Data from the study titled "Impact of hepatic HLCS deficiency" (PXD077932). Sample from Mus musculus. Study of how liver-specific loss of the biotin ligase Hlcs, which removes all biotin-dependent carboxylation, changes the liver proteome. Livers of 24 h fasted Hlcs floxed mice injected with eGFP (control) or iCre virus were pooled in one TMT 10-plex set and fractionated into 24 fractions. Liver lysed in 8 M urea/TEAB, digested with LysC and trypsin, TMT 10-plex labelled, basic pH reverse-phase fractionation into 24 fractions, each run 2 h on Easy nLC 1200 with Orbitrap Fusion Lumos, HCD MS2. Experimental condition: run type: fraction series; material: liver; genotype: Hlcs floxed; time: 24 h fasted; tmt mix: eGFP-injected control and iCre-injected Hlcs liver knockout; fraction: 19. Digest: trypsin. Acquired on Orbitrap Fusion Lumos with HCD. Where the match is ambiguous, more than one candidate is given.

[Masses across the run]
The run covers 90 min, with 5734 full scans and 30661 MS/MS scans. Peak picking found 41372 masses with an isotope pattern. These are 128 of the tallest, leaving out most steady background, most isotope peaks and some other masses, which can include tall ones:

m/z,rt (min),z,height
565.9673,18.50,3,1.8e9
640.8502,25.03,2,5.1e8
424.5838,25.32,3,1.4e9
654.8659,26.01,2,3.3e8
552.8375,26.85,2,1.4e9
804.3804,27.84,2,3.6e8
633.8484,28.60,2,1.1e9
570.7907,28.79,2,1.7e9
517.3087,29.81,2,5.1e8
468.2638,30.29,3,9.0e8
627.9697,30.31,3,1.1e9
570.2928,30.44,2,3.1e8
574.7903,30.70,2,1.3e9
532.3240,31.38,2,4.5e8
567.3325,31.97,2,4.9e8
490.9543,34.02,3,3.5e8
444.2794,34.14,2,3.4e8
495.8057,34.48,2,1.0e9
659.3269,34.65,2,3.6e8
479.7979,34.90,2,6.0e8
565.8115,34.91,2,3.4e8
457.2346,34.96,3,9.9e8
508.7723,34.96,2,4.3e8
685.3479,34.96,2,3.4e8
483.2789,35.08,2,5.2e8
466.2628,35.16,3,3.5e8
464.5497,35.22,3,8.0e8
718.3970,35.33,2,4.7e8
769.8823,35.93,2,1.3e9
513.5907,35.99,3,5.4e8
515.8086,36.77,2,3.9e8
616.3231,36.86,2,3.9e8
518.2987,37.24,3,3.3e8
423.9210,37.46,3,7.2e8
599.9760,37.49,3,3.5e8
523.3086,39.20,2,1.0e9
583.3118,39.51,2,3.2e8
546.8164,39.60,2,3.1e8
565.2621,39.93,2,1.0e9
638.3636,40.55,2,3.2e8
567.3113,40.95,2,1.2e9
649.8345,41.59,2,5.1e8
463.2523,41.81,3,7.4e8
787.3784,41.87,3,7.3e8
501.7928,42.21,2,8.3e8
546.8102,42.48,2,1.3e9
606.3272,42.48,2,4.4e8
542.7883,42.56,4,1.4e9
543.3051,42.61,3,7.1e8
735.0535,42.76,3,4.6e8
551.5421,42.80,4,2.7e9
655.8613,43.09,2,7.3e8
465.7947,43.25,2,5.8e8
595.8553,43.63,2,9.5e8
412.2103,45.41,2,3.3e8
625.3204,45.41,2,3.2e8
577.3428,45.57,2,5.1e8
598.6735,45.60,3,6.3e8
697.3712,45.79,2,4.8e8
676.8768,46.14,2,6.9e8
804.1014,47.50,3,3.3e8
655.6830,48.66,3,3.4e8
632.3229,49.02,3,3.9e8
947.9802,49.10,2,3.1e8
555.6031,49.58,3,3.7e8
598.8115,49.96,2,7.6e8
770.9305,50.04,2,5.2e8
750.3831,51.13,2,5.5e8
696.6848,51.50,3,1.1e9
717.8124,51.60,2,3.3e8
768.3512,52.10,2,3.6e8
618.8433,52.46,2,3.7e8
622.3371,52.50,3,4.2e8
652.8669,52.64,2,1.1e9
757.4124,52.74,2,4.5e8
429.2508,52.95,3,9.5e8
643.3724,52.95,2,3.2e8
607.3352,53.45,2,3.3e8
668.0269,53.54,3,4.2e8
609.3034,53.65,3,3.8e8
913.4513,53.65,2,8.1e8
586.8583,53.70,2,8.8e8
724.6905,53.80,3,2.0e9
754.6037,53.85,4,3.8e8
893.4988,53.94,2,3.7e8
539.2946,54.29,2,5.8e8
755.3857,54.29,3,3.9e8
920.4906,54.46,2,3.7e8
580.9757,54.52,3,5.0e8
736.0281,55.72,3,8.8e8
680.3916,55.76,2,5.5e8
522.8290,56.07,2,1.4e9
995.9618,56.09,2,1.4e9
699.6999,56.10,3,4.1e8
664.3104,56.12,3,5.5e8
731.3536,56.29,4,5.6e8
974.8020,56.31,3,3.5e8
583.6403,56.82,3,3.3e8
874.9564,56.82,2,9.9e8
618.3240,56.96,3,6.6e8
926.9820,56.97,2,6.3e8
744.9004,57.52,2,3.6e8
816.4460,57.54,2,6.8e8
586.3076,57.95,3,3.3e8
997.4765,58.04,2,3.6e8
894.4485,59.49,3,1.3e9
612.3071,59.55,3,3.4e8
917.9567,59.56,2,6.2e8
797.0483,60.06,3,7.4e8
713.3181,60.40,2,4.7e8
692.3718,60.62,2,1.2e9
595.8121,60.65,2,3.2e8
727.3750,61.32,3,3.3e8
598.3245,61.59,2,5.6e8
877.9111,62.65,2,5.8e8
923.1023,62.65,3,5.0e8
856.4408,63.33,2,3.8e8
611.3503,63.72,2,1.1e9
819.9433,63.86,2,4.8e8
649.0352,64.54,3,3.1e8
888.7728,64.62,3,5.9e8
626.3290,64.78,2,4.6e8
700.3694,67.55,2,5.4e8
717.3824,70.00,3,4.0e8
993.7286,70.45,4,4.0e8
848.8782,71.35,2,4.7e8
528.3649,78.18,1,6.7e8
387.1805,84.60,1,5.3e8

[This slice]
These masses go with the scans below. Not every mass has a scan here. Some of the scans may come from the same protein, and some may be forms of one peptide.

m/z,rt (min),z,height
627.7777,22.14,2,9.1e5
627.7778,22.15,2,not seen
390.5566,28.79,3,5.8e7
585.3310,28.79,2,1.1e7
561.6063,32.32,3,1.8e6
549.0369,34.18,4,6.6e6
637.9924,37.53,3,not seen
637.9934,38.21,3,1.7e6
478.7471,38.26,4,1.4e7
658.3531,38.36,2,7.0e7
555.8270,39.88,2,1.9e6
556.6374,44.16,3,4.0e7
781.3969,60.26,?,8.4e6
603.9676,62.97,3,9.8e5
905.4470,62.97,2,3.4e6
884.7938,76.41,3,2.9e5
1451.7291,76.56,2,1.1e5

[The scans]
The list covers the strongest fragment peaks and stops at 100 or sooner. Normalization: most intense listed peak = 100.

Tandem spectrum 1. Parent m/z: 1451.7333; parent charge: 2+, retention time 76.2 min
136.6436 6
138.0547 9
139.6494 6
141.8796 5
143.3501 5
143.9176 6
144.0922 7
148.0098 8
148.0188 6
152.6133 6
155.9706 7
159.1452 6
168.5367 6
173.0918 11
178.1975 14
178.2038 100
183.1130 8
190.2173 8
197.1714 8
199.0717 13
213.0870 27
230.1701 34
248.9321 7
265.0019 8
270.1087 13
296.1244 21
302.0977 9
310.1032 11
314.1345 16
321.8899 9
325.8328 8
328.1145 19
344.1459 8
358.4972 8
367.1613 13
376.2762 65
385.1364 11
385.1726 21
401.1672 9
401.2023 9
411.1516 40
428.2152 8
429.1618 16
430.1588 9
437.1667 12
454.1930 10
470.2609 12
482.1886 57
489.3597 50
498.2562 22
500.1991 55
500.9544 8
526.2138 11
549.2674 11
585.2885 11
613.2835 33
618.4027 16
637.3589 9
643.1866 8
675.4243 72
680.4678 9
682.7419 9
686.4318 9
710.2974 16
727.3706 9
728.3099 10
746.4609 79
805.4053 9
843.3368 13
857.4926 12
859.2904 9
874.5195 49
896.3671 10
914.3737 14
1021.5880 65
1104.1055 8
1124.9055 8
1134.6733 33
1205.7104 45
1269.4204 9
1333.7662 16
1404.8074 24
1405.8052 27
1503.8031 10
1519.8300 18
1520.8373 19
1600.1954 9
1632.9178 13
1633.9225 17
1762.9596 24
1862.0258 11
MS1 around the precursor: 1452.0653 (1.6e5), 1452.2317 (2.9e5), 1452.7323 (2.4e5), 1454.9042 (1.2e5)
Assignments: 376.28 = y1+ | 489.36 = y2+ | 618.40 = y3+ | 675.42 = y4+ | 746.46 = y5+ | 874.52 = y6+ | 1021.59 = y7+ | 1134.67 = y8+ | 1205.71 = y9+ | 1333.77 = y10+ | 1404.81 = y11+ | 1519.83 = y12+ | 1632.92 = y13+ | 213.09 = b2+ | 328.11 = b3+ | 429.16 = b4+ | 500.20 = b5+ | 613.28 = b6+ | 728.31 = b7+ | 843.34 = b8+ | 914.37 = b9+ | 857.49 = y6-NH3+ | 310.10 = b3-H2O+ | 411.15 = b4-H2O+ | 482.19 = b5-H2O+ | 710.30 = b7-H2O+ | 896.37 = b9-H2O+ | 401.17 = a4+ | 585.29 = a6+ | 173.09 = internal-TA | 296.12 = internal-PDT-H2O | 302.10 = internal-DDA | 314.13 = internal-PDT | 344.15 = internal-IDD | 385.17 = internal-PDTA | 401.20 = internal-DTAI | 428.22 = internal-AQVE | 430.16 = internal-DDAQ | 470.26 = internal-QVEL | 498.26 = internal-PDTAI | 230.17 = whole tag | 1405.81 = y11+ iso1 | 1520.84 = y12+ iso1 | 1633.92 = y13+ iso1
Candidate peptides:
1. DPDTAIDDAQVELDAQALFQAGELK[+229.1629] (99%)

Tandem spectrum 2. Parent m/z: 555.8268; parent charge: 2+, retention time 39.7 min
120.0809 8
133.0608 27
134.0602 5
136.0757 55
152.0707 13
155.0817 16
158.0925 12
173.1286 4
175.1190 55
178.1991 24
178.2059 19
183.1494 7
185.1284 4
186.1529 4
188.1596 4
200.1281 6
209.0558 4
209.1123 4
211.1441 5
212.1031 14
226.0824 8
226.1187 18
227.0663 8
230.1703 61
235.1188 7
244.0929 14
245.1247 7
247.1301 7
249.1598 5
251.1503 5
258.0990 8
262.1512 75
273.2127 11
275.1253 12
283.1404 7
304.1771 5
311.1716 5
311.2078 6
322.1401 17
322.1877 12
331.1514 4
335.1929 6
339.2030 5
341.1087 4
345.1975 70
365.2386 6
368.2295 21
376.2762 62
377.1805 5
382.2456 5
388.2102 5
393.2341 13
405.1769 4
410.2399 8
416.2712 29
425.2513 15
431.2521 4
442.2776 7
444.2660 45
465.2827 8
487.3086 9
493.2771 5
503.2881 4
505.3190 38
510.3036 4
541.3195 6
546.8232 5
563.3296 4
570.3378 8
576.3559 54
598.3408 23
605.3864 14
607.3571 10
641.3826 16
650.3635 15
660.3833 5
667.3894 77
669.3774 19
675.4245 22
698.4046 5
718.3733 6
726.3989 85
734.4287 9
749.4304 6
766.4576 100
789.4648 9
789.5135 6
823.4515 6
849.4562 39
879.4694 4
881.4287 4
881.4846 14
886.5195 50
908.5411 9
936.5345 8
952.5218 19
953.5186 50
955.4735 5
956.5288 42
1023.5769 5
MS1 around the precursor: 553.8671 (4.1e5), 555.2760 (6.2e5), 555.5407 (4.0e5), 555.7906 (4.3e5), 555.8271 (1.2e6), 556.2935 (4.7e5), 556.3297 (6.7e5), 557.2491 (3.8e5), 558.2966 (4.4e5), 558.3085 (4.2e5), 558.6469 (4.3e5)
Assignments: 175.12 = y1+ | 442.28 = y4+ | 570.34 = y6+ | 667.39 = y7+ | 766.46 = y8+ | 345.20 = b1+ | 444.27 = b2+ | 541.32 = b3+ | 598.34 = b4+ | 669.38 = b5+ | 726.40 = b6+ | 823.45 = b7+ | 936.53 = b8+ | 158.09 = y1-NH3+ | 368.23 = y3-NH3+ | 425.25 = y4-NH3+ | 650.36 = y7-NH3+ | 749.43 = y8-NH3+ | 416.27 = a2+ | 641.38 = a5+ | 698.40 = a6+ | 908.54 = a8+ | 546.82 = p-H2O++ | 226.12 = internal-PGA | 283.14 = internal-PGAG | 339.20 = internal-AGPL | 493.28 = internal-PGAGPL | 230.17 = whole tag
Candidate peptides:
1. [+229.1629]-DVPGAGPLR (99%)

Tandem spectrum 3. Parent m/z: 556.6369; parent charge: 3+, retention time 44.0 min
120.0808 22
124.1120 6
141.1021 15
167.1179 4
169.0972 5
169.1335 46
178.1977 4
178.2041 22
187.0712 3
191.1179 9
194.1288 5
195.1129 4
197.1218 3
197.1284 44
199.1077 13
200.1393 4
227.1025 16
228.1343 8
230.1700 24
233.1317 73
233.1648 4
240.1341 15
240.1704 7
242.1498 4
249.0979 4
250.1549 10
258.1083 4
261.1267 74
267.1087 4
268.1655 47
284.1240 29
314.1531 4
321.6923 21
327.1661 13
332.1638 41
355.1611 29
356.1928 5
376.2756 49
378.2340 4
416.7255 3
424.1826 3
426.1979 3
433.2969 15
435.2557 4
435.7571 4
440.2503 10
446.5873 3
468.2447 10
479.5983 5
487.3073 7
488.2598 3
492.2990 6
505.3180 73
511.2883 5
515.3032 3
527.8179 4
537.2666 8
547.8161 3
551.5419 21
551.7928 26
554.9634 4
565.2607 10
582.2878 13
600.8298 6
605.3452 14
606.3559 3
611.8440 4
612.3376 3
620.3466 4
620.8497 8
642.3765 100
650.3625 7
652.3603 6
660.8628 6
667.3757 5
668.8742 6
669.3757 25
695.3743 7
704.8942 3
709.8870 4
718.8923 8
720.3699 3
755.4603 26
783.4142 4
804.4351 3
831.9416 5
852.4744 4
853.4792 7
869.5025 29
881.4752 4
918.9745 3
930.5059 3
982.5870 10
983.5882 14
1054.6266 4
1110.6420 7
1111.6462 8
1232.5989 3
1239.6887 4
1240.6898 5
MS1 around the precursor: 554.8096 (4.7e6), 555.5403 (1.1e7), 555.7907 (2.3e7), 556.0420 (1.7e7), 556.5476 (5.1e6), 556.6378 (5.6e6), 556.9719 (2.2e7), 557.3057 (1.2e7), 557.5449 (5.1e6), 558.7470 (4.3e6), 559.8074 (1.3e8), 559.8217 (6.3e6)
Assignments: 376.28 = y1+ | 505.32 = y2+ | 642.38 = y3+ | 321.69 = y3++ | 755.46 = y4+ | 378.23 = y4++ | 869.50 = y5+ | 435.26 = y5++ | 982.59 = y6+ | 1110.64 = y8+ | 1239.69 = y9+ | 620.35 = y9++ | 668.87 = y10++ | 261.13 = b2+ | 332.16 = b3+ | 487.31 = y2-H2O+ | 852.47 = y5-NH3+ | 197.13 = b2-CH4SO+ | 268.17 = b3-CH4SO+ | 314.15 = b3-H2O+ | 233.13 = a2+ | 141.10 = internal-AP-CO | 169.10 = internal-AP | 187.07 = internal-EG | 199.11 = internal-PE-CO | 200.14 = internal-LN-CO | 227.10 = internal-PE | 228.13 = internal-LN | 242.15 = internal-GAL | 249.10 = internal-HE-H2O | 258.11 = internal-EGA | 267.11 = internal-HE | 284.12 = internal-PEG | 355.16 = internal-APEG | 356.19 = internal-GALN | 468.24 = internal-PEGAL | 582.29 = internal-PEGALN | 230.17 = whole tag | 435.76 = y5++ iso1 | 1111.65 = y8+ iso1 | 1240.69 = y9+ iso1
Candidate peptides:
1. M[+15.9949]LAPEGALNIHEK[+229.1629] (99%)

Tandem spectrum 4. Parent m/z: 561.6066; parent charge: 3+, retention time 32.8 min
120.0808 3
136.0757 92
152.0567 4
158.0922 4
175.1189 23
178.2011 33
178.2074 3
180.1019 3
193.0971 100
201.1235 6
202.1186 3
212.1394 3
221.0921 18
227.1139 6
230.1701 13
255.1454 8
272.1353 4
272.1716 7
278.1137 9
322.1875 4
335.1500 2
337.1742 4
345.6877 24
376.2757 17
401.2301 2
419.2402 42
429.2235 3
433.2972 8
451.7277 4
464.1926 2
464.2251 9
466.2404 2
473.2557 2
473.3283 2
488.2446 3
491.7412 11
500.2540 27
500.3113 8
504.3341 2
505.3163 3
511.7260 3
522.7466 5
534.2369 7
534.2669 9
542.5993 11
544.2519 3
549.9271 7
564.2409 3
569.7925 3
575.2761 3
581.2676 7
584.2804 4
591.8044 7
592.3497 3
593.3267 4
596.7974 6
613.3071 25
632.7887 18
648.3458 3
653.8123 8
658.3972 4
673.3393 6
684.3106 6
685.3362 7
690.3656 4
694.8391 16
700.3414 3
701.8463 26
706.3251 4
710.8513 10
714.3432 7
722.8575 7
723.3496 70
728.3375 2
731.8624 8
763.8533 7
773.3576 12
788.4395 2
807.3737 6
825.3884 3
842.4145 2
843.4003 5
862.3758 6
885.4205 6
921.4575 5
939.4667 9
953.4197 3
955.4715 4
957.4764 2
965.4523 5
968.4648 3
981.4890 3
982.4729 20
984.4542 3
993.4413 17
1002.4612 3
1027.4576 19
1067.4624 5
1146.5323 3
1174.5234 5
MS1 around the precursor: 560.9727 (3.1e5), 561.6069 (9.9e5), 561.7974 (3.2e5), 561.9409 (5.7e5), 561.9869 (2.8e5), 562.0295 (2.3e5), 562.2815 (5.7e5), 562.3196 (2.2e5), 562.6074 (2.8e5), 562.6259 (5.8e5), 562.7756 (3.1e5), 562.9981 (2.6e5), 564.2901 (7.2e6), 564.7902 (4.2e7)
Assignments: 175.12 = y1+ | 272.17 = y2+ | 419.24 = y3+ | 534.27 = y4+ | 690.37 = y5+ | 345.69 = y5++ | 451.73 = y7++ | 500.25 = y8++ | 731.86 = y12++ | 488.24 = y12+++ | 542.60 = y13+++ | 221.09 = b2+ | 278.11 = b3+ | 684.31 = b6+ | 993.44 = b9+ | 575.28 = b10++ | 632.79 = b11++ | 706.33 = b12++ | 158.09 = y1-NH3+ | 255.15 = y2-NH3+ | 401.23 = y3-H2O+ | 673.34 = y5-NH3+ | 337.17 = y5-NH3++ | 885.42 = y7-NH3+ | 981.49 = y8-H2O+ | 982.47 = y8-NH3+ | 491.74 = y8-NH3++ | 569.79 = y9-NH3++ | 613.31 = y10-NH3++ | 694.84 = y11-NH3++ | 722.86 = y12-H2O++ | 723.35 = y12-NH3++ | 193.10 = a2+ | 965.45 = a9+ | 272.14 = internal-DR | 464.23 = internal-GYSR | 466.24 = internal-RPPD | 581.27 = internal-PPDRD | 728.34 = internal-PPDRDF | 120.08 = Imm-F | 136.08 = Imm-Y
Candidate peptides:
1. GYGYSRPPDRDFPR (99%)

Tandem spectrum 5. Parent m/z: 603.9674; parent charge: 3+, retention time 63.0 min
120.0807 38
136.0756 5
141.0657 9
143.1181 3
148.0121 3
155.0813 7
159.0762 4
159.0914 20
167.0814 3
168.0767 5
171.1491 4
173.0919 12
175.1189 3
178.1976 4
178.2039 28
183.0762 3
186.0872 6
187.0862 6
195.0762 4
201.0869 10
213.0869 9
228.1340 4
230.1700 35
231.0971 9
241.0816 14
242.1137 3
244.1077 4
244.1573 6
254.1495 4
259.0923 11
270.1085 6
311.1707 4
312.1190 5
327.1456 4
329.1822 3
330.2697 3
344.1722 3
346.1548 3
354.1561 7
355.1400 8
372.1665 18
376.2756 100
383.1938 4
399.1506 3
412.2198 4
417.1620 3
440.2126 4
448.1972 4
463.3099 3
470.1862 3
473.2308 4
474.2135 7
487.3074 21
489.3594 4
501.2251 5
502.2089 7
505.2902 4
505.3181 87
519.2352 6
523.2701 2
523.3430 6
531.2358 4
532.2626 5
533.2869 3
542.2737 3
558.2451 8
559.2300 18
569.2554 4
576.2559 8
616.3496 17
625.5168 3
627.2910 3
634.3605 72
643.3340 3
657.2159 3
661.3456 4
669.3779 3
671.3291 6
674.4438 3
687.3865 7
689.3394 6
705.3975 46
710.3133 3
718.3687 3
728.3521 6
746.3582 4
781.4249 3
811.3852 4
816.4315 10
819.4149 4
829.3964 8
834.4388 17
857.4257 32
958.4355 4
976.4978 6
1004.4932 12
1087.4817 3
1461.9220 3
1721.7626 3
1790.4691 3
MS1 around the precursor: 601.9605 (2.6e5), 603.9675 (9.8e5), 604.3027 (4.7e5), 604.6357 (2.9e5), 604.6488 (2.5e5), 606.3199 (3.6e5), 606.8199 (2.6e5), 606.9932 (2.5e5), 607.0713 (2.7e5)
Assignments: 376.28 = y1+ | 505.32 = y2+ | 634.36 = y3+ | 705.40 = y4+ | 834.44 = y5+ | 542.27 = y12+++ | 186.09 = b2+ | 372.17 = b3+ | 519.24 = b4+ | 576.26 = b5+ | 689.34 = b6+ | 746.36 = b7+ | 487.31 = y2-H2O+ | 244.16 = y2-H2O++ | 616.35 = y3-H2O+ | 687.39 = y4-H2O+ | 816.43 = y5-H2O+ | 168.08 = b2-H2O+ | 354.16 = b3-H2O+ | 355.14 = b3-NH3+ | 501.23 = b4-H2O+ | 502.21 = b4-NH3+ | 558.25 = b5-H2O+ | 559.23 = b5-NH3+ | 671.33 = b6-H2O+ | 728.35 = b7-H2O+ | 829.40 = b8-H2O+ | 958.44 = b9-H2O+ | 1087.48 = b10-H2O+ | 344.17 = a3+ | 661.35 = a6+ | 718.37 = a7+ | 141.07 = internal-GT-H2O | 159.08 = internal-GT | 173.09 = internal-EA-CO | 183.08 = internal-EA-H2O | 201.09 = internal-EA | 213.09 = internal-TE-H2O | 228.13 = internal-GLG | 231.10 = internal-TE | 241.08 = internal-EE-H2O | 244.11 = internal-GW | 259.09 = internal-EE | 329.18 = internal-GLGT | 417.16 = internal-GTEE | 448.20 = internal-GWFG | 120.08 = Imm-F | 159.09 = Imm-W | 230.17 = whole tag
Candidate peptides:
1. QGWFGLGTEEAEEK[+229.1629] (99%)

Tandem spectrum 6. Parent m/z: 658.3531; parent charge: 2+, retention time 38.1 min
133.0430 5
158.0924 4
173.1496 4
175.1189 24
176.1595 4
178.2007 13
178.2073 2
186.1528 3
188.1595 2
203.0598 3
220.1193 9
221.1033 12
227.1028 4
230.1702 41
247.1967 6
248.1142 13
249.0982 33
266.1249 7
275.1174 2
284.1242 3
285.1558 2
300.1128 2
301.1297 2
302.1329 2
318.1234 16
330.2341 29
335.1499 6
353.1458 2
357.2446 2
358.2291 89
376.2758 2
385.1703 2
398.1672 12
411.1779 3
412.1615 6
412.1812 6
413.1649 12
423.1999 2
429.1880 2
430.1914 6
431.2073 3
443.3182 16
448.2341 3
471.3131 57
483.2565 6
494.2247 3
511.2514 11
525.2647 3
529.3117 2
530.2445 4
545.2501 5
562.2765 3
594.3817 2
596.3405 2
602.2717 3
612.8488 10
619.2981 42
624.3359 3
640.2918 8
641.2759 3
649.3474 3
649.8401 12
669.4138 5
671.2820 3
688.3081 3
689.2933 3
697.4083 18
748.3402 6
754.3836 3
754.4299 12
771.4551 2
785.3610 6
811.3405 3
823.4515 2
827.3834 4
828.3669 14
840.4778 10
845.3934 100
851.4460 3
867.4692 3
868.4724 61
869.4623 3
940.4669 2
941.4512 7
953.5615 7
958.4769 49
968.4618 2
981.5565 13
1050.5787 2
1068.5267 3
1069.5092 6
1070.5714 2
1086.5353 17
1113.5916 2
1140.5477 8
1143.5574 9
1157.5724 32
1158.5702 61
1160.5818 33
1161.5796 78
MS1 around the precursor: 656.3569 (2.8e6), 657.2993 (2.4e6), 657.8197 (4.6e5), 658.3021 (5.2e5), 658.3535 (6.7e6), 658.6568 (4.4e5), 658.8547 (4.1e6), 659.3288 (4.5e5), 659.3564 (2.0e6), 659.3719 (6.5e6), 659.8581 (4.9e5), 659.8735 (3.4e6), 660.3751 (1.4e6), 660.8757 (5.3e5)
Assignments: 175.12 = y1+ | 335.15 = y2+ | 448.23 = y3+ | 562.28 = y4+ | 619.30 = y5+ | 748.34 = y6+ | 845.39 = y7+ | 423.20 = y7++ | 958.48 = y8+ | 358.23 = b1+ | 471.31 = b2+ | 697.41 = b4+ | 754.43 = b5+ | 868.47 = b6+ | 981.56 = b7+ | 158.09 = y1-NH3+ | 318.12 = y2-NH3+ | 431.21 = y3-NH3+ | 545.25 = y4-NH3+ | 602.27 = y5-NH3+ | 827.38 = y7-H2O+ | 828.37 = y7-NH3+ | 940.47 = y8-H2O+ | 941.45 = y8-NH3+ | 851.45 = b6-NH3+ | 330.23 = a1+ | 443.32 = a2+ | 669.41 = a4+ | 840.48 = a6+ | 953.56 = a7+ | 649.35 = p-H2O++ | 649.84 = p-NH3++ | 227.10 = internal-PE | 284.12 = internal-PEG | 285.16 = internal-GNI | 398.17 = internal-PEGN | 511.25 = internal-PEGNI | 671.28 = internal-PEGNIC[+57.0215] | 133.04 = Imm-C(cam) | 230.17 = whole tag
Candidate peptides:
1. [+229.1629]-QLPEGNIC[+57.0215]R (99%)

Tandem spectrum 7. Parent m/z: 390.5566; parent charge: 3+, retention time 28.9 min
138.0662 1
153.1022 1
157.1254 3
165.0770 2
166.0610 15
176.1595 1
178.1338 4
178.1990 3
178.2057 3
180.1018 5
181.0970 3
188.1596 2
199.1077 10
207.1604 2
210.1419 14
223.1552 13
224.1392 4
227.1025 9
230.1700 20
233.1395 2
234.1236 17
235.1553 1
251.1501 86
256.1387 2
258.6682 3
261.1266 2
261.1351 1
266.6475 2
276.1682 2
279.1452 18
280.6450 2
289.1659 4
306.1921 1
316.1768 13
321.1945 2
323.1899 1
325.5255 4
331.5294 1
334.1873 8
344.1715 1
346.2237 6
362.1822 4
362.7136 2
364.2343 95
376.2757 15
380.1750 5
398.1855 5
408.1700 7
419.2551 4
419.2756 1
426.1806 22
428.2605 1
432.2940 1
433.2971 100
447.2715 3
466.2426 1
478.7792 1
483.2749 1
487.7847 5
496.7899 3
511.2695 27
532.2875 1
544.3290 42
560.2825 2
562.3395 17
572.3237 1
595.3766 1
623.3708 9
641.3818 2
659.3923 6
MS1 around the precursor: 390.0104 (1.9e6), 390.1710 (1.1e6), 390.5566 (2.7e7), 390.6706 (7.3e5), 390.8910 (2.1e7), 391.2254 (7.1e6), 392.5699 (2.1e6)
Assignments: 376.28 = y1+ | 433.30 = y2+ | 562.34 = y3+ | 659.39 = y4+ | 251.15 = b2+ | 364.23 = b3+ | 511.27 = b4+ | 256.14 = b4++ | 544.33 = y3-H2O+ | 641.38 = y4-H2O+ | 321.19 = y4-H2O++ | 233.14 = b2-H2O+ | 346.22 = b3-H2O+ | 447.27 = b4-CH4SO+ | 223.16 = a2+ | 483.27 = a4+ | 199.11 = internal-PE-CO | 227.10 = internal-PE | 261.13 = internal-LM[+15.9949] | 398.19 = internal-HLM[+15.9949] | 230.17 = whole tag
Candidate peptides:
1. LHLM[+15.9949]PEGK[+229.1629] (99%)

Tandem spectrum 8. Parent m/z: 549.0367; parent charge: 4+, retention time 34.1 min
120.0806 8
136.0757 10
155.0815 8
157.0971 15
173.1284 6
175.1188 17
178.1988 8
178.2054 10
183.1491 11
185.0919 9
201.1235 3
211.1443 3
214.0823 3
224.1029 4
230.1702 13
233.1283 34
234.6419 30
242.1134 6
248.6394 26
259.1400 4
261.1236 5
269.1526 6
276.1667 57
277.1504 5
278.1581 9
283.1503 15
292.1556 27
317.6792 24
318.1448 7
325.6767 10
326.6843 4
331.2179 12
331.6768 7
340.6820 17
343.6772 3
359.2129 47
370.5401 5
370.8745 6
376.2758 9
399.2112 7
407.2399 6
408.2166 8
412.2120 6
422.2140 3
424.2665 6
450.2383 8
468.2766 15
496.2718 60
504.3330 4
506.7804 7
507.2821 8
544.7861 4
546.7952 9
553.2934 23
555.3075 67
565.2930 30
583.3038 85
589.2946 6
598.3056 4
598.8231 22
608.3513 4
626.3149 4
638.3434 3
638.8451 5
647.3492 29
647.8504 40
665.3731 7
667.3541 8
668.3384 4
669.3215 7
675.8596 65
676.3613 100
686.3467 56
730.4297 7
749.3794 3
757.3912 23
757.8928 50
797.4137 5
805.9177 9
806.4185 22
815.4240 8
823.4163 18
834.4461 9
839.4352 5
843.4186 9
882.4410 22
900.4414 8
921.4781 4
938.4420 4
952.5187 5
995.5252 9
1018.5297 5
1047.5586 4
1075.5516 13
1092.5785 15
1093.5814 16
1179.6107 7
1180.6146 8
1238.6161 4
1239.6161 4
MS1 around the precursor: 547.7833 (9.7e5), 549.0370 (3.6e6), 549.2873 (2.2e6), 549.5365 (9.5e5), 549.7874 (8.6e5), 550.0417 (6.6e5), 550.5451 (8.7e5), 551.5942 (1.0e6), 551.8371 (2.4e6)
Assignments: 175.12 = y1+ | 276.17 = y2+ | 589.29 = y5+ | 686.35 = y6+ | 343.68 = y6++ | 450.24 = y8++ | 506.78 = y9++ | 555.31 = y10++ | 370.54 = y10+++ | 598.82 = y11++ | 647.35 = y12++ | 675.86 = y13++ | 757.39 = y14++ | 805.92 = y15++ | 359.21 = b1+ | 496.27 = b2+ | 248.64 = b2++ | 583.30 = b3+ | 292.16 = b3++ | 340.68 = b4++ | 843.42 = b5+ | 422.21 = b5++ | 900.44 = b6+ | 259.14 = y2-NH3+ | 668.34 = y6-H2O+ | 669.32 = y6-NH3+ | 995.53 = y9-NH3+ | 1092.58 = y10-NH3+ | 546.80 = y10-NH3++ | 1179.61 = y11-NH3+ | 638.34 = y12-H2O++ | 565.29 = b3-H2O+ | 283.15 = b3-H2O++ | 331.68 = b4-H2O++ | 331.22 = a1+ | 468.28 = a2+ | 815.42 = a5+ | 155.08 = internal-GP | 157.10 = internal-SP-CO | 183.15 = internal-PL-CO | 185.09 = internal-SP | 211.14 = internal-PL | 224.10 = internal-GPS-H2O | 233.13 = internal-PY-CO | 242.11 = internal-GPS | 261.12 = internal-PY | 318.14 = internal-PYG | 424.27 = internal-PLGR | 608.35 = internal-PSPLGR | 136.08 = Imm-Y | 230.17 = whole tag | 370.87 = y10+++ iso1 | 507.28 = y9++ iso1 | 638.85 = y12-H2O++ iso1 | 647.85 = y12++ iso1 | 676.36 = y13++ iso1 | 1093.58 = y10-NH3+ iso1 | 1180.61 = y11-NH3+ iso1
Candidate peptides:
1. [+229.1629]-EHSPYGPSPLGRPPSETR (99%)

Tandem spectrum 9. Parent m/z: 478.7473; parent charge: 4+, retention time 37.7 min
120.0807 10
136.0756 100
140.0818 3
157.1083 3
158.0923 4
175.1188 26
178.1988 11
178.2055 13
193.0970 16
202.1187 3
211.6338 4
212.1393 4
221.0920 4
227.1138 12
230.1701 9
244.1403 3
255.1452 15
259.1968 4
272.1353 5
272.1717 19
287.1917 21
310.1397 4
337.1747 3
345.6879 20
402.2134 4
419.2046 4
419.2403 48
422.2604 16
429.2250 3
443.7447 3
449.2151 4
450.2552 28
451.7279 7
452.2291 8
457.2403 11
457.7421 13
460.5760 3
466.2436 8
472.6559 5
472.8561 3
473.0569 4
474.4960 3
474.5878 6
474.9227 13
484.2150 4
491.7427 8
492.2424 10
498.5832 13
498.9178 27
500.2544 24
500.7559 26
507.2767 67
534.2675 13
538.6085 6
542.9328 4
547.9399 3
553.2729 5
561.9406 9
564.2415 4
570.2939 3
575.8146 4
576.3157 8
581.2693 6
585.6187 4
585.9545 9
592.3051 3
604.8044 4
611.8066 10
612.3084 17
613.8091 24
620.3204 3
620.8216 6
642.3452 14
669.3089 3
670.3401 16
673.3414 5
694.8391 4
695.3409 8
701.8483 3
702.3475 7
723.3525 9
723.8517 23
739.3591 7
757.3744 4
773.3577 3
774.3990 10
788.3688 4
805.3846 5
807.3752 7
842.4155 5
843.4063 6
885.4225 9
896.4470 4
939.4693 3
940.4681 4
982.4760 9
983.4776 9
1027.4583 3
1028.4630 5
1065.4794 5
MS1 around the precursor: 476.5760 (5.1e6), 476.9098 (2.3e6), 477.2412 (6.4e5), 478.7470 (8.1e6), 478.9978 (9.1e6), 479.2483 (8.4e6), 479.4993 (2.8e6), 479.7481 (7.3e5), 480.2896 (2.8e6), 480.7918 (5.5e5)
Against scan 4, the neutral mass is about 229.16 Da heavier. Shared peaks include that scan's y1+, y2+, y3+, y4+, y5++, y7++ and y8++. Shifted by that mass: that scan's b2+ to 450.26, b3+ to 507.28.
Assignments: 175.12 = y1+ | 272.17 = y2+ | 419.24 = y3+ | 534.27 = y4+ | 345.69 = y5++ | 451.73 = y7++ | 500.25 = y8++ | 287.19 = b1+ | 450.26 = b2+ | 507.28 = b3+ | 670.34 = b4+ | 757.37 = b5+ | 457.24 = b6++ | 611.81 = b9++ | 498.58 = b11+++ | 157.11 = y1-H2O+ | 158.09 = y1-NH3+ | 255.15 = y2-NH3+ | 402.21 = y3-NH3+ | 673.34 = y5-NH3+ | 337.17 = y5-NH3++ | 788.37 = y6-NH3+ | 885.42 = y7-NH3+ | 982.48 = y8-NH3+ | 491.74 = y8-NH3++ | 694.84 = y11-NH3++ | 723.35 = y12-NH3++ | 739.36 = b5-H2O+ | 896.45 = b6-NH3+ | 259.20 = a1+ | 422.26 = a2+ | 642.35 = a4+ | 193.10 = internal-YG-CO | 221.09 = internal-YG | 244.14 = internal-SR | 272.14 = internal-DR | 310.14 = internal-PPD | 419.20 = internal-RDF | 466.24 = internal-RPPD | 484.22 = internal-PDRD | 581.27 = internal-PPDRD | 120.08 = Imm-F | 136.08 = Imm-Y | 230.17 = whole tag | 452.23 = y7++ iso1 | 492.24 = y8-NH3++ iso1 | 500.76 = y8++ iso1 | 983.48 = y8-NH3+ iso1
Candidate peptides:
1. [+229.1629]-GYGYSRPPDRDFPR (99%)

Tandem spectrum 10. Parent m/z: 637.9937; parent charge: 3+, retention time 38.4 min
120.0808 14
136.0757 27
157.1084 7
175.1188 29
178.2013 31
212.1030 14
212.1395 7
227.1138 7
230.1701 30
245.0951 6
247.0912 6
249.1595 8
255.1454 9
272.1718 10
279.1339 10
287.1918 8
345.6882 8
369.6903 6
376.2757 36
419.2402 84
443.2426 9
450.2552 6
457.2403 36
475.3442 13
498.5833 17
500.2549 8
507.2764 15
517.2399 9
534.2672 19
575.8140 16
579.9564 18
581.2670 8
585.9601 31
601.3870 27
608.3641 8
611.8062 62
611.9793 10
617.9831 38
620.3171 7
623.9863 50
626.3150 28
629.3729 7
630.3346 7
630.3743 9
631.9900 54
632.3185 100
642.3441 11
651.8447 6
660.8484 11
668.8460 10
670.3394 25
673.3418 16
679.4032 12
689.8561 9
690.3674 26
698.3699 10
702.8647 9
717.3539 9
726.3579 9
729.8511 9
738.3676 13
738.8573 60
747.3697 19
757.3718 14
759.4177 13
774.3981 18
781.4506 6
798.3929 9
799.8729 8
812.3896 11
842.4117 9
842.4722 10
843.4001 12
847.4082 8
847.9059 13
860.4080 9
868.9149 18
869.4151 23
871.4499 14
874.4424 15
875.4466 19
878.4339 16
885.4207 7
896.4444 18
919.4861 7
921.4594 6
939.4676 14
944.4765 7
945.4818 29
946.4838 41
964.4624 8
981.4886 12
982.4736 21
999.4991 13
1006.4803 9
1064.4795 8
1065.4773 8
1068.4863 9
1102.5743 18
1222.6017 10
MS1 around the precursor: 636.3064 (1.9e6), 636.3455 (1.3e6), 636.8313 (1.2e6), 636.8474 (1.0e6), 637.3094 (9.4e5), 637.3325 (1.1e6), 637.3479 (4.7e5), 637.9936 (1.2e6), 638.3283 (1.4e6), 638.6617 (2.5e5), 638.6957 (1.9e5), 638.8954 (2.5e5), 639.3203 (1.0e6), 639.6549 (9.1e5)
The same neutral mass as scan 9, in a different charge state. The peaks in common include scan 9's b6++, b9++, y1+, y2+, y3+, y4+, y5++ and y8++.
Assignments: 175.12 = y1+ | 272.17 = y2+ | 419.24 = y3+ | 534.27 = y4+ | 690.37 = y5+ | 345.69 = y5++ | 999.50 = y8+ | 500.25 = y8++ | 287.19 = b1+ | 450.26 = b2+ | 507.28 = b3+ | 670.34 = b4+ | 757.37 = b5+ | 457.24 = b6++ | 1222.60 = b9+ | 611.81 = b9++ | 689.86 = b10++ | 747.37 = b11++ | 157.11 = y1-H2O+ | 255.15 = y2-NH3+ | 517.24 = y4-NH3+ | 673.34 = y5-NH3+ | 885.42 = y7-NH3+ | 981.49 = y8-H2O+ | 982.47 = y8-NH3+ | 896.44 = b6-NH3+ | 738.37 = b11-H2O++ | 738.86 = b11-NH3++ | 812.39 = b12-NH3++ | 642.34 = a4+ | 631.99 = p-H2O+++ | 632.32 = p-NH3+++ | 581.27 = internal-PPDRD | 120.08 = Imm-F | 136.08 = Imm-Y | 230.17 = whole tag
Candidate peptides:
1. [+229.1629]-GYGYSRPPDRDFPR (99%)

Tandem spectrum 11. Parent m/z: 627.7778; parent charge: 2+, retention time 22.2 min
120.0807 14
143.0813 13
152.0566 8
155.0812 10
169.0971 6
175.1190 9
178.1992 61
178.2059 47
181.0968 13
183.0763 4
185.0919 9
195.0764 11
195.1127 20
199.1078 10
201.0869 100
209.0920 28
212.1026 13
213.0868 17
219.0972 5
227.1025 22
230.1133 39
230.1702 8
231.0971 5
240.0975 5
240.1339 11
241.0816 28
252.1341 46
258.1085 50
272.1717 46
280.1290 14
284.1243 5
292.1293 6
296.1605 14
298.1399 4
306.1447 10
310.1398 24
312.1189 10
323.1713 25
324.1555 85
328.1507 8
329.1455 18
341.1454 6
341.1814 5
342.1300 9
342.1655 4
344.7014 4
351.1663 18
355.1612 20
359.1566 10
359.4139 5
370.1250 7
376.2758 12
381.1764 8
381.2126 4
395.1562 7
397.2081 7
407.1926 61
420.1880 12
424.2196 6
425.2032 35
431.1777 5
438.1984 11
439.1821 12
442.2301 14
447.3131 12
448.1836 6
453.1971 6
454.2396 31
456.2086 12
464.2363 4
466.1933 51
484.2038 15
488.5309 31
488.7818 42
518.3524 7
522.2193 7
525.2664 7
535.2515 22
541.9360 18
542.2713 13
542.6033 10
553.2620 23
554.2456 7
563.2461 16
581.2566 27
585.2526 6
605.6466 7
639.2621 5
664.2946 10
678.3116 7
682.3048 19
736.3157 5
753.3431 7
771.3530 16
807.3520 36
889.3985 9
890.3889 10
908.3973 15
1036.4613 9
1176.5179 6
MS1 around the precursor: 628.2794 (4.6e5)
Assignments: 219.10 = y2+ | 771.35 = y7+ | 227.10 = b2+ | 298.14 = b3+ | 484.20 = b5+ | 581.26 = b6+ | 678.31 = b7+ | 807.35 = b8+ | 908.40 = b9+ | 1036.46 = b10+ | 201.09 = y2-H2O+ | 329.15 = y3-H2O+ | 431.18 = y4-NH3+ | 753.34 = y7-H2O+ | 209.09 = b2-H2O+ | 280.13 = b3-H2O+ | 351.17 = b4-H2O+ | 466.19 = b5-H2O+ | 563.25 = b6-H2O+ | 890.39 = b9-H2O+ | 199.11 = a2+ | 456.21 = a5+ | 553.26 = a6+ | 240.13 = internal-PAA | 258.11 = internal-AAD | 284.12 = internal-ADP | 306.14 = internal-PPE-H2O | 310.14 = internal-DPP | 324.16 = internal-PPE | 328.15 = internal-PET | 341.15 = internal-ETQ-H2O | 355.16 = internal-PAAD | 359.16 = internal-ETQ | 381.18 = internal-ADPP | 425.20 = internal-PPET | 439.18 = internal-DPPE | 585.25 = internal-PETQE | 682.30 = internal-PPETQE
Candidate peptides:
1. EPAADPPETQEA (99%)

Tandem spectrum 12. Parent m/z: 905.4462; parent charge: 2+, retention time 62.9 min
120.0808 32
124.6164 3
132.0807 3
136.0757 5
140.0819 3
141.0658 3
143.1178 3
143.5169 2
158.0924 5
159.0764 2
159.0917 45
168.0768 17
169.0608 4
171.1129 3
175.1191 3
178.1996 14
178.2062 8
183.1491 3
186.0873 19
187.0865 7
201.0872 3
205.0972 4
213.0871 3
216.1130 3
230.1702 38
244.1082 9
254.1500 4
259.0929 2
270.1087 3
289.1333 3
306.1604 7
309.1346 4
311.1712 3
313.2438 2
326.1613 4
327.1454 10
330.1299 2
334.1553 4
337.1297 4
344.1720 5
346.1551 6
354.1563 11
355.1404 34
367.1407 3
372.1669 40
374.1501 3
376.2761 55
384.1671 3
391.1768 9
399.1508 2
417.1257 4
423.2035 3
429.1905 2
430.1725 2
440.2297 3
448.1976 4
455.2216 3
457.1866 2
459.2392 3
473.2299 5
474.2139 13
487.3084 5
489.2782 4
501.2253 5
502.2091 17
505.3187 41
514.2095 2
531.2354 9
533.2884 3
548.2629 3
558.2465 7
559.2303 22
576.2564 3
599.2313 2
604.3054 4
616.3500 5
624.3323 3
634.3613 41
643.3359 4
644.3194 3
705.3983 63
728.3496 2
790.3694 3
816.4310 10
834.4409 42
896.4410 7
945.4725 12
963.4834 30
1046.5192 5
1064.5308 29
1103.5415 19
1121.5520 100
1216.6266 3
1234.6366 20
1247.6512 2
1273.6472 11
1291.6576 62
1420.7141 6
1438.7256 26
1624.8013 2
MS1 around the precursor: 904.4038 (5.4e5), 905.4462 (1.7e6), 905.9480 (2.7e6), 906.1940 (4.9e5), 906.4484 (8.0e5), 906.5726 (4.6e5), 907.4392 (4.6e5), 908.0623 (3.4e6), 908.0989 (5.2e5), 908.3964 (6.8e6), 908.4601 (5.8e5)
Same neutral mass as scan 5, at another charge and at about the same time. The peaks in common include that scan's b2+, b3+, b5+, y1+, y2+, y3+, y4+ and y5+.
Assignments: 376.28 = y1+ | 505.32 = y2+ | 634.36 = y3+ | 705.40 = y4+ | 834.44 = y5+ | 963.48 = y6+ | 1064.53 = y7+ | 1121.55 = y8+ | 1234.64 = y9+ | 1291.66 = y10+ | 1438.73 = y11+ | 1624.80 = y12+ | 186.09 = b2+ | 372.17 = b3+ | 576.26 = b5+ | 487.31 = y2-H2O+ | 616.35 = y3-H2O+ | 816.43 = y5-H2O+ | 945.47 = y6-H2O+ | 1046.52 = y7-H2O+ | 1103.54 = y8-H2O+ | 1216.63 = y9-H2O+ | 1273.65 = y10-H2O+ | 1420.71 = y11-H2O+ | 168.08 = b2-H2O+ | 169.06 = b2-NH3+ | 354.16 = b3-H2O+ | 355.14 = b3-NH3+ | 501.23 = b4-H2O+ | 502.21 = b4-NH3+ | 558.25 = b5-H2O+ | 559.23 = b5-NH3+ | 728.35 = b7-H2O+ | 158.09 = a2+ | 344.17 = a3+ | 548.26 = a5+ | 896.44 = p-H2O++ | 141.07 = internal-GT-H2O | 143.12 = internal-GL-CO | 159.08 = internal-GT | 171.11 = internal-GL | 201.09 = internal-EA | 205.10 = internal-FG | 216.11 = internal-GW-CO | 244.11 = internal-GW | 259.09 = internal-EE | 306.16 = internal-WF-CO | 330.13 = internal-EEA | 334.16 = internal-WF | 391.18 = internal-GWF | 448.20 = internal-GWFG | 120.08 = Imm-F | 159.09 = Imm-W | 230.17 = whole tag
Candidate peptides:
1. QGWFGLGTEEAEEK[+229.1629] (99%)

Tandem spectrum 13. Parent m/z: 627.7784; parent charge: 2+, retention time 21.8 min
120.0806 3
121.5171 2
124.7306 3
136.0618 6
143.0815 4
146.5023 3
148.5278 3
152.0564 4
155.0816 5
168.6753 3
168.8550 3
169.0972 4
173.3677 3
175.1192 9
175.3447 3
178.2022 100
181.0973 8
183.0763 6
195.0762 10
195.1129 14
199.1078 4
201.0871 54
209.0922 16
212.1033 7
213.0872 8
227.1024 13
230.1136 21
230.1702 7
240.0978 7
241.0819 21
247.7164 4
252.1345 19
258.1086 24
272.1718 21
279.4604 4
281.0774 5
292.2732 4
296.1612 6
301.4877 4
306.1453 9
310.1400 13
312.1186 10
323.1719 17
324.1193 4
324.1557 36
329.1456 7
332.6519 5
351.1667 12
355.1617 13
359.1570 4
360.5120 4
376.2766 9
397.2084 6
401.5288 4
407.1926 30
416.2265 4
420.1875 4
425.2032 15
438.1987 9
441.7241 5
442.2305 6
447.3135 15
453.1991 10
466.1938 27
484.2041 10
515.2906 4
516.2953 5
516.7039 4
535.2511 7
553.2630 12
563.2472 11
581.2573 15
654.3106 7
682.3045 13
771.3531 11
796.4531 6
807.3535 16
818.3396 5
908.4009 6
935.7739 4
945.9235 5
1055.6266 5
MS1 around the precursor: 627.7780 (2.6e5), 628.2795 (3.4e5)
Same precursor as scan 11 and at about the same time. Recurring here: scan 11's b2+, b5+, b6+, b8+, b9+ and y7+.
Assignments: 771.35 = y7+ | 227.10 = b2+ | 484.20 = b5+ | 581.26 = b6+ | 807.35 = b8+ | 908.40 = b9+ | 201.09 = y2-H2O+ | 329.15 = y3-H2O+ | 209.09 = b2-H2O+ | 351.17 = b4-H2O+ | 466.19 = b5-H2O+ | 563.25 = b6-H2O+ | 199.11 = a2+ | 553.26 = a6+ | 258.11 = internal-AAD | 306.15 = internal-PPE-H2O | 310.14 = internal-DPP | 324.16 = internal-PPE | 355.16 = internal-PAAD | 359.16 = internal-ETQ | 425.20 = internal-PPET | 682.30 = internal-PPETQE
Candidate peptides:
1. EPAADPPETQEA (80%)

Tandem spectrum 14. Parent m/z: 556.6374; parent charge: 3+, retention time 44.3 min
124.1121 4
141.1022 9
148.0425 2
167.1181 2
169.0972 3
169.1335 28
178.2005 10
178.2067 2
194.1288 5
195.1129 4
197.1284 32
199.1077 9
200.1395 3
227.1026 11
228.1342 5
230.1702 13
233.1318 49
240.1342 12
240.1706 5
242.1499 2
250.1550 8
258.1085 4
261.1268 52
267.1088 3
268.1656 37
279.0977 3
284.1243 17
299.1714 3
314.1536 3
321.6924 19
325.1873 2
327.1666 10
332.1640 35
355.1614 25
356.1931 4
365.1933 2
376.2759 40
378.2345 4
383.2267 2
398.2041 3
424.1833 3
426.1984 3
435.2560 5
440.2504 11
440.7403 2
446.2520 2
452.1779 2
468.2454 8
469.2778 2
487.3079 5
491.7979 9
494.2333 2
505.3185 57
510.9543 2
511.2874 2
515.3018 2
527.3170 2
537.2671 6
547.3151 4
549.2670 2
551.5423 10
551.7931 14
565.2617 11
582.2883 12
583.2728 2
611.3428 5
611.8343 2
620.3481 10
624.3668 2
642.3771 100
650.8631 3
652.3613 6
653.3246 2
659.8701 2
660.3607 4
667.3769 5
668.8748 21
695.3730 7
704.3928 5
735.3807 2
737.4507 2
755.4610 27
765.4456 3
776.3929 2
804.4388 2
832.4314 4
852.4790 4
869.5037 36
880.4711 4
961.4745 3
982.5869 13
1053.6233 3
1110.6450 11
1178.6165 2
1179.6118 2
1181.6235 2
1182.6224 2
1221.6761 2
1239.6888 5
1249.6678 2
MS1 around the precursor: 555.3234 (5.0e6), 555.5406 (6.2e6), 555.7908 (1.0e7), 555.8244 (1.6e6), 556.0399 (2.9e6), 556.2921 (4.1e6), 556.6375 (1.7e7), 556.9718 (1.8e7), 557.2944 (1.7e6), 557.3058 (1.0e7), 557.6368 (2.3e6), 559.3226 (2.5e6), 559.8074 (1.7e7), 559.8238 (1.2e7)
The same precursor as scan 3 and at about the same time. Shared peaks include that scan's y4++, y5+, y5++, y6+, y8+, y9+, y9++ and y10++.
Assignments: 376.28 = y1+ | 505.32 = y2+ | 642.38 = y3+ | 321.69 = y3++ | 755.46 = y4+ | 378.23 = y4++ | 869.50 = y5+ | 435.26 = y5++ | 982.59 = y6+ | 491.80 = y6++ | 1053.62 = y7+ | 527.32 = y7++ | 1110.65 = y8+ | 1239.69 = y9+ | 620.35 = y9++ | 668.87 = y10++ | 446.25 = y10+++ | 704.39 = y11++ | 261.13 = b2+ | 332.16 = b3+ | 487.31 = y2-H2O+ | 624.37 = y3-H2O+ | 737.45 = y4-H2O+ | 852.48 = y5-NH3+ | 547.32 = y8-NH3++ | 1221.68 = y9-H2O+ | 611.34 = y9-H2O++ | 611.83 = y9-NH3++ | 659.87 = y10-H2O++ | 660.36 = y10-NH3++ | 197.13 = b2-CH4SO+ | 268.17 = b3-CH4SO+ | 314.15 = b3-H2O+ | 233.13 = a2+ | 141.10 = internal-AP-CO | 169.10 = internal-AP | 199.11 = internal-PE-CO | 200.14 = internal-LN-CO | 227.10 = internal-PE | 228.13 = internal-LN | 242.15 = internal-GAL | 258.11 = internal-EGA | 267.11 = internal-HE | 284.12 = internal-PEG | 299.17 = internal-ALN | 355.16 = internal-APEG | 356.19 = internal-GALN | 365.19 = internal-NIH | 468.25 = internal-PEGAL | 494.23 = internal-NIHE | 582.29 = internal-PEGALN | 230.17 = whole tag
Candidate peptides:
1. M[+15.9949]LAPEGALNIHEK[+229.1629] (99%)

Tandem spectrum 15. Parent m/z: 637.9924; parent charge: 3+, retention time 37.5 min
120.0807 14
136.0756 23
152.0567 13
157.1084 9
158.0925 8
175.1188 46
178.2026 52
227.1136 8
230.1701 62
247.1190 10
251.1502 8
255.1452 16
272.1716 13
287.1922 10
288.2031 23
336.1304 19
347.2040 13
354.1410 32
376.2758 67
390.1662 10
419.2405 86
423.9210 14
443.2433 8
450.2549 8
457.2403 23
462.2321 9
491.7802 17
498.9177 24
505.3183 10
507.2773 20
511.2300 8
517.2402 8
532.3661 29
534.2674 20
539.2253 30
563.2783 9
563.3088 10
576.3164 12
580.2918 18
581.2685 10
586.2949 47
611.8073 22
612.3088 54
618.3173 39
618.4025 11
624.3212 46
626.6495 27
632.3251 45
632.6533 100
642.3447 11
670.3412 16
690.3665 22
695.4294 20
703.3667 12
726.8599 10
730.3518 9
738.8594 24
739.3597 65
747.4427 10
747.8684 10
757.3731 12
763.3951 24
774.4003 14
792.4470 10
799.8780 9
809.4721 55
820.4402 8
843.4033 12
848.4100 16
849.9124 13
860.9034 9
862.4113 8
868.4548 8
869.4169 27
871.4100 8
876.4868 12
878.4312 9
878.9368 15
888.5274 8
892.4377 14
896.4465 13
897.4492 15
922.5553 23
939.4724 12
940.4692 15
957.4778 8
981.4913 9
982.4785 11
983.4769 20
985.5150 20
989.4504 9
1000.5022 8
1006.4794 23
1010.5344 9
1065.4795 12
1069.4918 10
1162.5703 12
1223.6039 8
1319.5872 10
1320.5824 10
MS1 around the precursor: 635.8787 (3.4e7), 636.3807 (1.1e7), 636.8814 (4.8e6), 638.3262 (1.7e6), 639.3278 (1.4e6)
Same precursor as scan 10. The peaks in common include scan 10's b5+, b6++, b9++, y1+, y2+, y3+, y4+ and y5+.
Assignments: 175.12 = y1+ | 272.17 = y2+ | 419.24 = y3+ | 534.27 = y4+ | 690.37 = y5+ | 287.19 = b1+ | 450.25 = b2+ | 507.28 = b3+ | 670.34 = b4+ | 757.37 = b5+ | 457.24 = b6++ | 1010.53 = b7+ | 611.81 = b9++ | 157.11 = y1-H2O+ | 158.09 = y1-NH3+ | 255.15 = y2-NH3+ | 517.24 = y4-NH3+ | 981.49 = y8-H2O+ | 982.48 = y8-NH3+ | 739.36 = b5-H2O+ | 896.45 = b6-NH3+ | 738.86 = b11-NH3++ | 642.34 = a4+ | 632.33 = p-NH3+++ | 581.27 = internal-PPDRD | 120.08 = Imm-F | 136.08 = Imm-Y | 230.17 = whole tag
Candidate peptides:
1. [+229.1629]-GYGYSRPPDRDFPR (99%)

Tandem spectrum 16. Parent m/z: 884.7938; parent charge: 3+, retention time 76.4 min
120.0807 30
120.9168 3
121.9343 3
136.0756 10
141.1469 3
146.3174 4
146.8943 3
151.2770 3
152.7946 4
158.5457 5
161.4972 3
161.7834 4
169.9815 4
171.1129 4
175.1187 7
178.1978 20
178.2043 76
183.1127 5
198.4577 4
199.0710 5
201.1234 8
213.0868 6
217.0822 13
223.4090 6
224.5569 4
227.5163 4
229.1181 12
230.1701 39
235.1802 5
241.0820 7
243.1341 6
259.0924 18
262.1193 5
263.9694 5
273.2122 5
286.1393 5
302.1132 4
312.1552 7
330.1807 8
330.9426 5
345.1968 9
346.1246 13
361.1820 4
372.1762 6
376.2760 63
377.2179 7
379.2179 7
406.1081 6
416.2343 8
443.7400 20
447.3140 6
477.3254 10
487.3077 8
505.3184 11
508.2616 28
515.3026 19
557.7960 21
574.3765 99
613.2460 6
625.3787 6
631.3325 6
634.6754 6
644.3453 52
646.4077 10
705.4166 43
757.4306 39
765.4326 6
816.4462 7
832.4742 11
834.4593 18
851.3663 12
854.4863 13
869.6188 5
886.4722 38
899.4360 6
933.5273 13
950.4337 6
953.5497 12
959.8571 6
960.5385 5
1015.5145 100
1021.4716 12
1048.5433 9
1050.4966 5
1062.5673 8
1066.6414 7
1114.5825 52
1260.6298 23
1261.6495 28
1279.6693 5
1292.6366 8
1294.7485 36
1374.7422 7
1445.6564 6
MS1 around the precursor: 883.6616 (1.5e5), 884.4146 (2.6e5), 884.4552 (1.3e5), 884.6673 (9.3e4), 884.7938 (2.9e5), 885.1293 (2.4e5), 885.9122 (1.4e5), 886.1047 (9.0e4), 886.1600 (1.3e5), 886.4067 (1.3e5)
Assignments: 376.28 = y1+ | 477.33 = y2+ | 574.38 = y3+ | 705.42 = y4+ | 834.46 = y5+ | 933.53 = y6+ | 1062.57 = y7+ | 345.20 = b1+ | 416.23 = b2+ | 515.30 = b3+ | 644.35 = b4+ | 757.43 = b5+ | 886.47 = b6+ | 1015.51 = b7+ | 1114.58 = b8+ | 1261.65 = b9+ | 1374.74 = b10+ | 816.45 = y5-H2O+ | 1260.63 = y9-H2O+ | 487.31 = a3+ | 171.11 = internal-AV | 183.11 = internal-IS-H2O | 199.07 = internal-SE-H2O | 201.12 = internal-IS | 217.08 = internal-SE | 229.12 = internal-VE | 241.08 = internal-EE-H2O | 243.13 = internal-EI | 259.09 = internal-EE | 346.12 = internal-SEE | 372.18 = internal-EIE | 120.08 = Imm-F | 230.17 = whole tag
Candidate peptides:
1. [+229.1629]-DAVEIEEVFISEEVEMPTK[+229.1629] (99%)

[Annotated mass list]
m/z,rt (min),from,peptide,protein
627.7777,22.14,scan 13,EPAADPPETQEA (uncertain),"Mia2, if the peptide is right"
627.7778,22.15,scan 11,EPAADPPETQEA,Mia2
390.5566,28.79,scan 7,LHLM[+15.9949]PEGK[+229.1629],Bphl
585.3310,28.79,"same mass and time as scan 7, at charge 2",LHLM[+15.9949]PEGK[+229.1629],Bphl
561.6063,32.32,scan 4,GYGYSRPPDRDFPR,Bphl
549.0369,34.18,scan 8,[+229.1629]-EHSPYGPSPLGRPPSETR,Mia2
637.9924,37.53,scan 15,[+229.1629]-GYGYSRPPDRDFPR,Bphl
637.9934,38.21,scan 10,[+229.1629]-GYGYSRPPDRDFPR,Bphl
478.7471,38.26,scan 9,[+229.1629]-GYGYSRPPDRDFPR,Bphl
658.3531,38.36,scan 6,[+229.1629]-QLPEGNIC[+57.0215]R,Bphl
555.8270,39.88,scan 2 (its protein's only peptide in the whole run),[+229.1629]-DVPGAGPLR,Abcb6 (rests on one peptide)
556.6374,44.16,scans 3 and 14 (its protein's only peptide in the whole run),M[+15.9949]LAPEGALNIHEK[+229.1629],Pitpna (rests on one peptide)
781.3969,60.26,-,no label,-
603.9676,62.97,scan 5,QGWFGLGTEEAEEK[+229.1629],Mia2
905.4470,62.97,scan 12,QGWFGLGTEEAEEK[+229.1629],Mia2
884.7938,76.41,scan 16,[+229.1629]-DAVEIEEVFISEEVEMPTK[+229.1629],Mia2
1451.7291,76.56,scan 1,DPDTAIDDAQVELDAQALFQAGELK[+229.1629],Anxa5

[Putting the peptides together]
- Scans 4, 6, 7, 9, 10 and 15: 3 peptides of Serine hydrolase BPHL (Bphl, Q8R164). These scans cover residues 98-111, 218-226 and 264-271 of its 291 residues.
- Scans 5, 8, 11, 12 and 16: 4 peptides of Melanoma inhibitory activity protein 2 (Mia2, Q91ZV0). These scans cover residues 94-112, 226-239, 1110-1127 and 1385-1396 of its 1396 residues. Scan 13 may belong here too.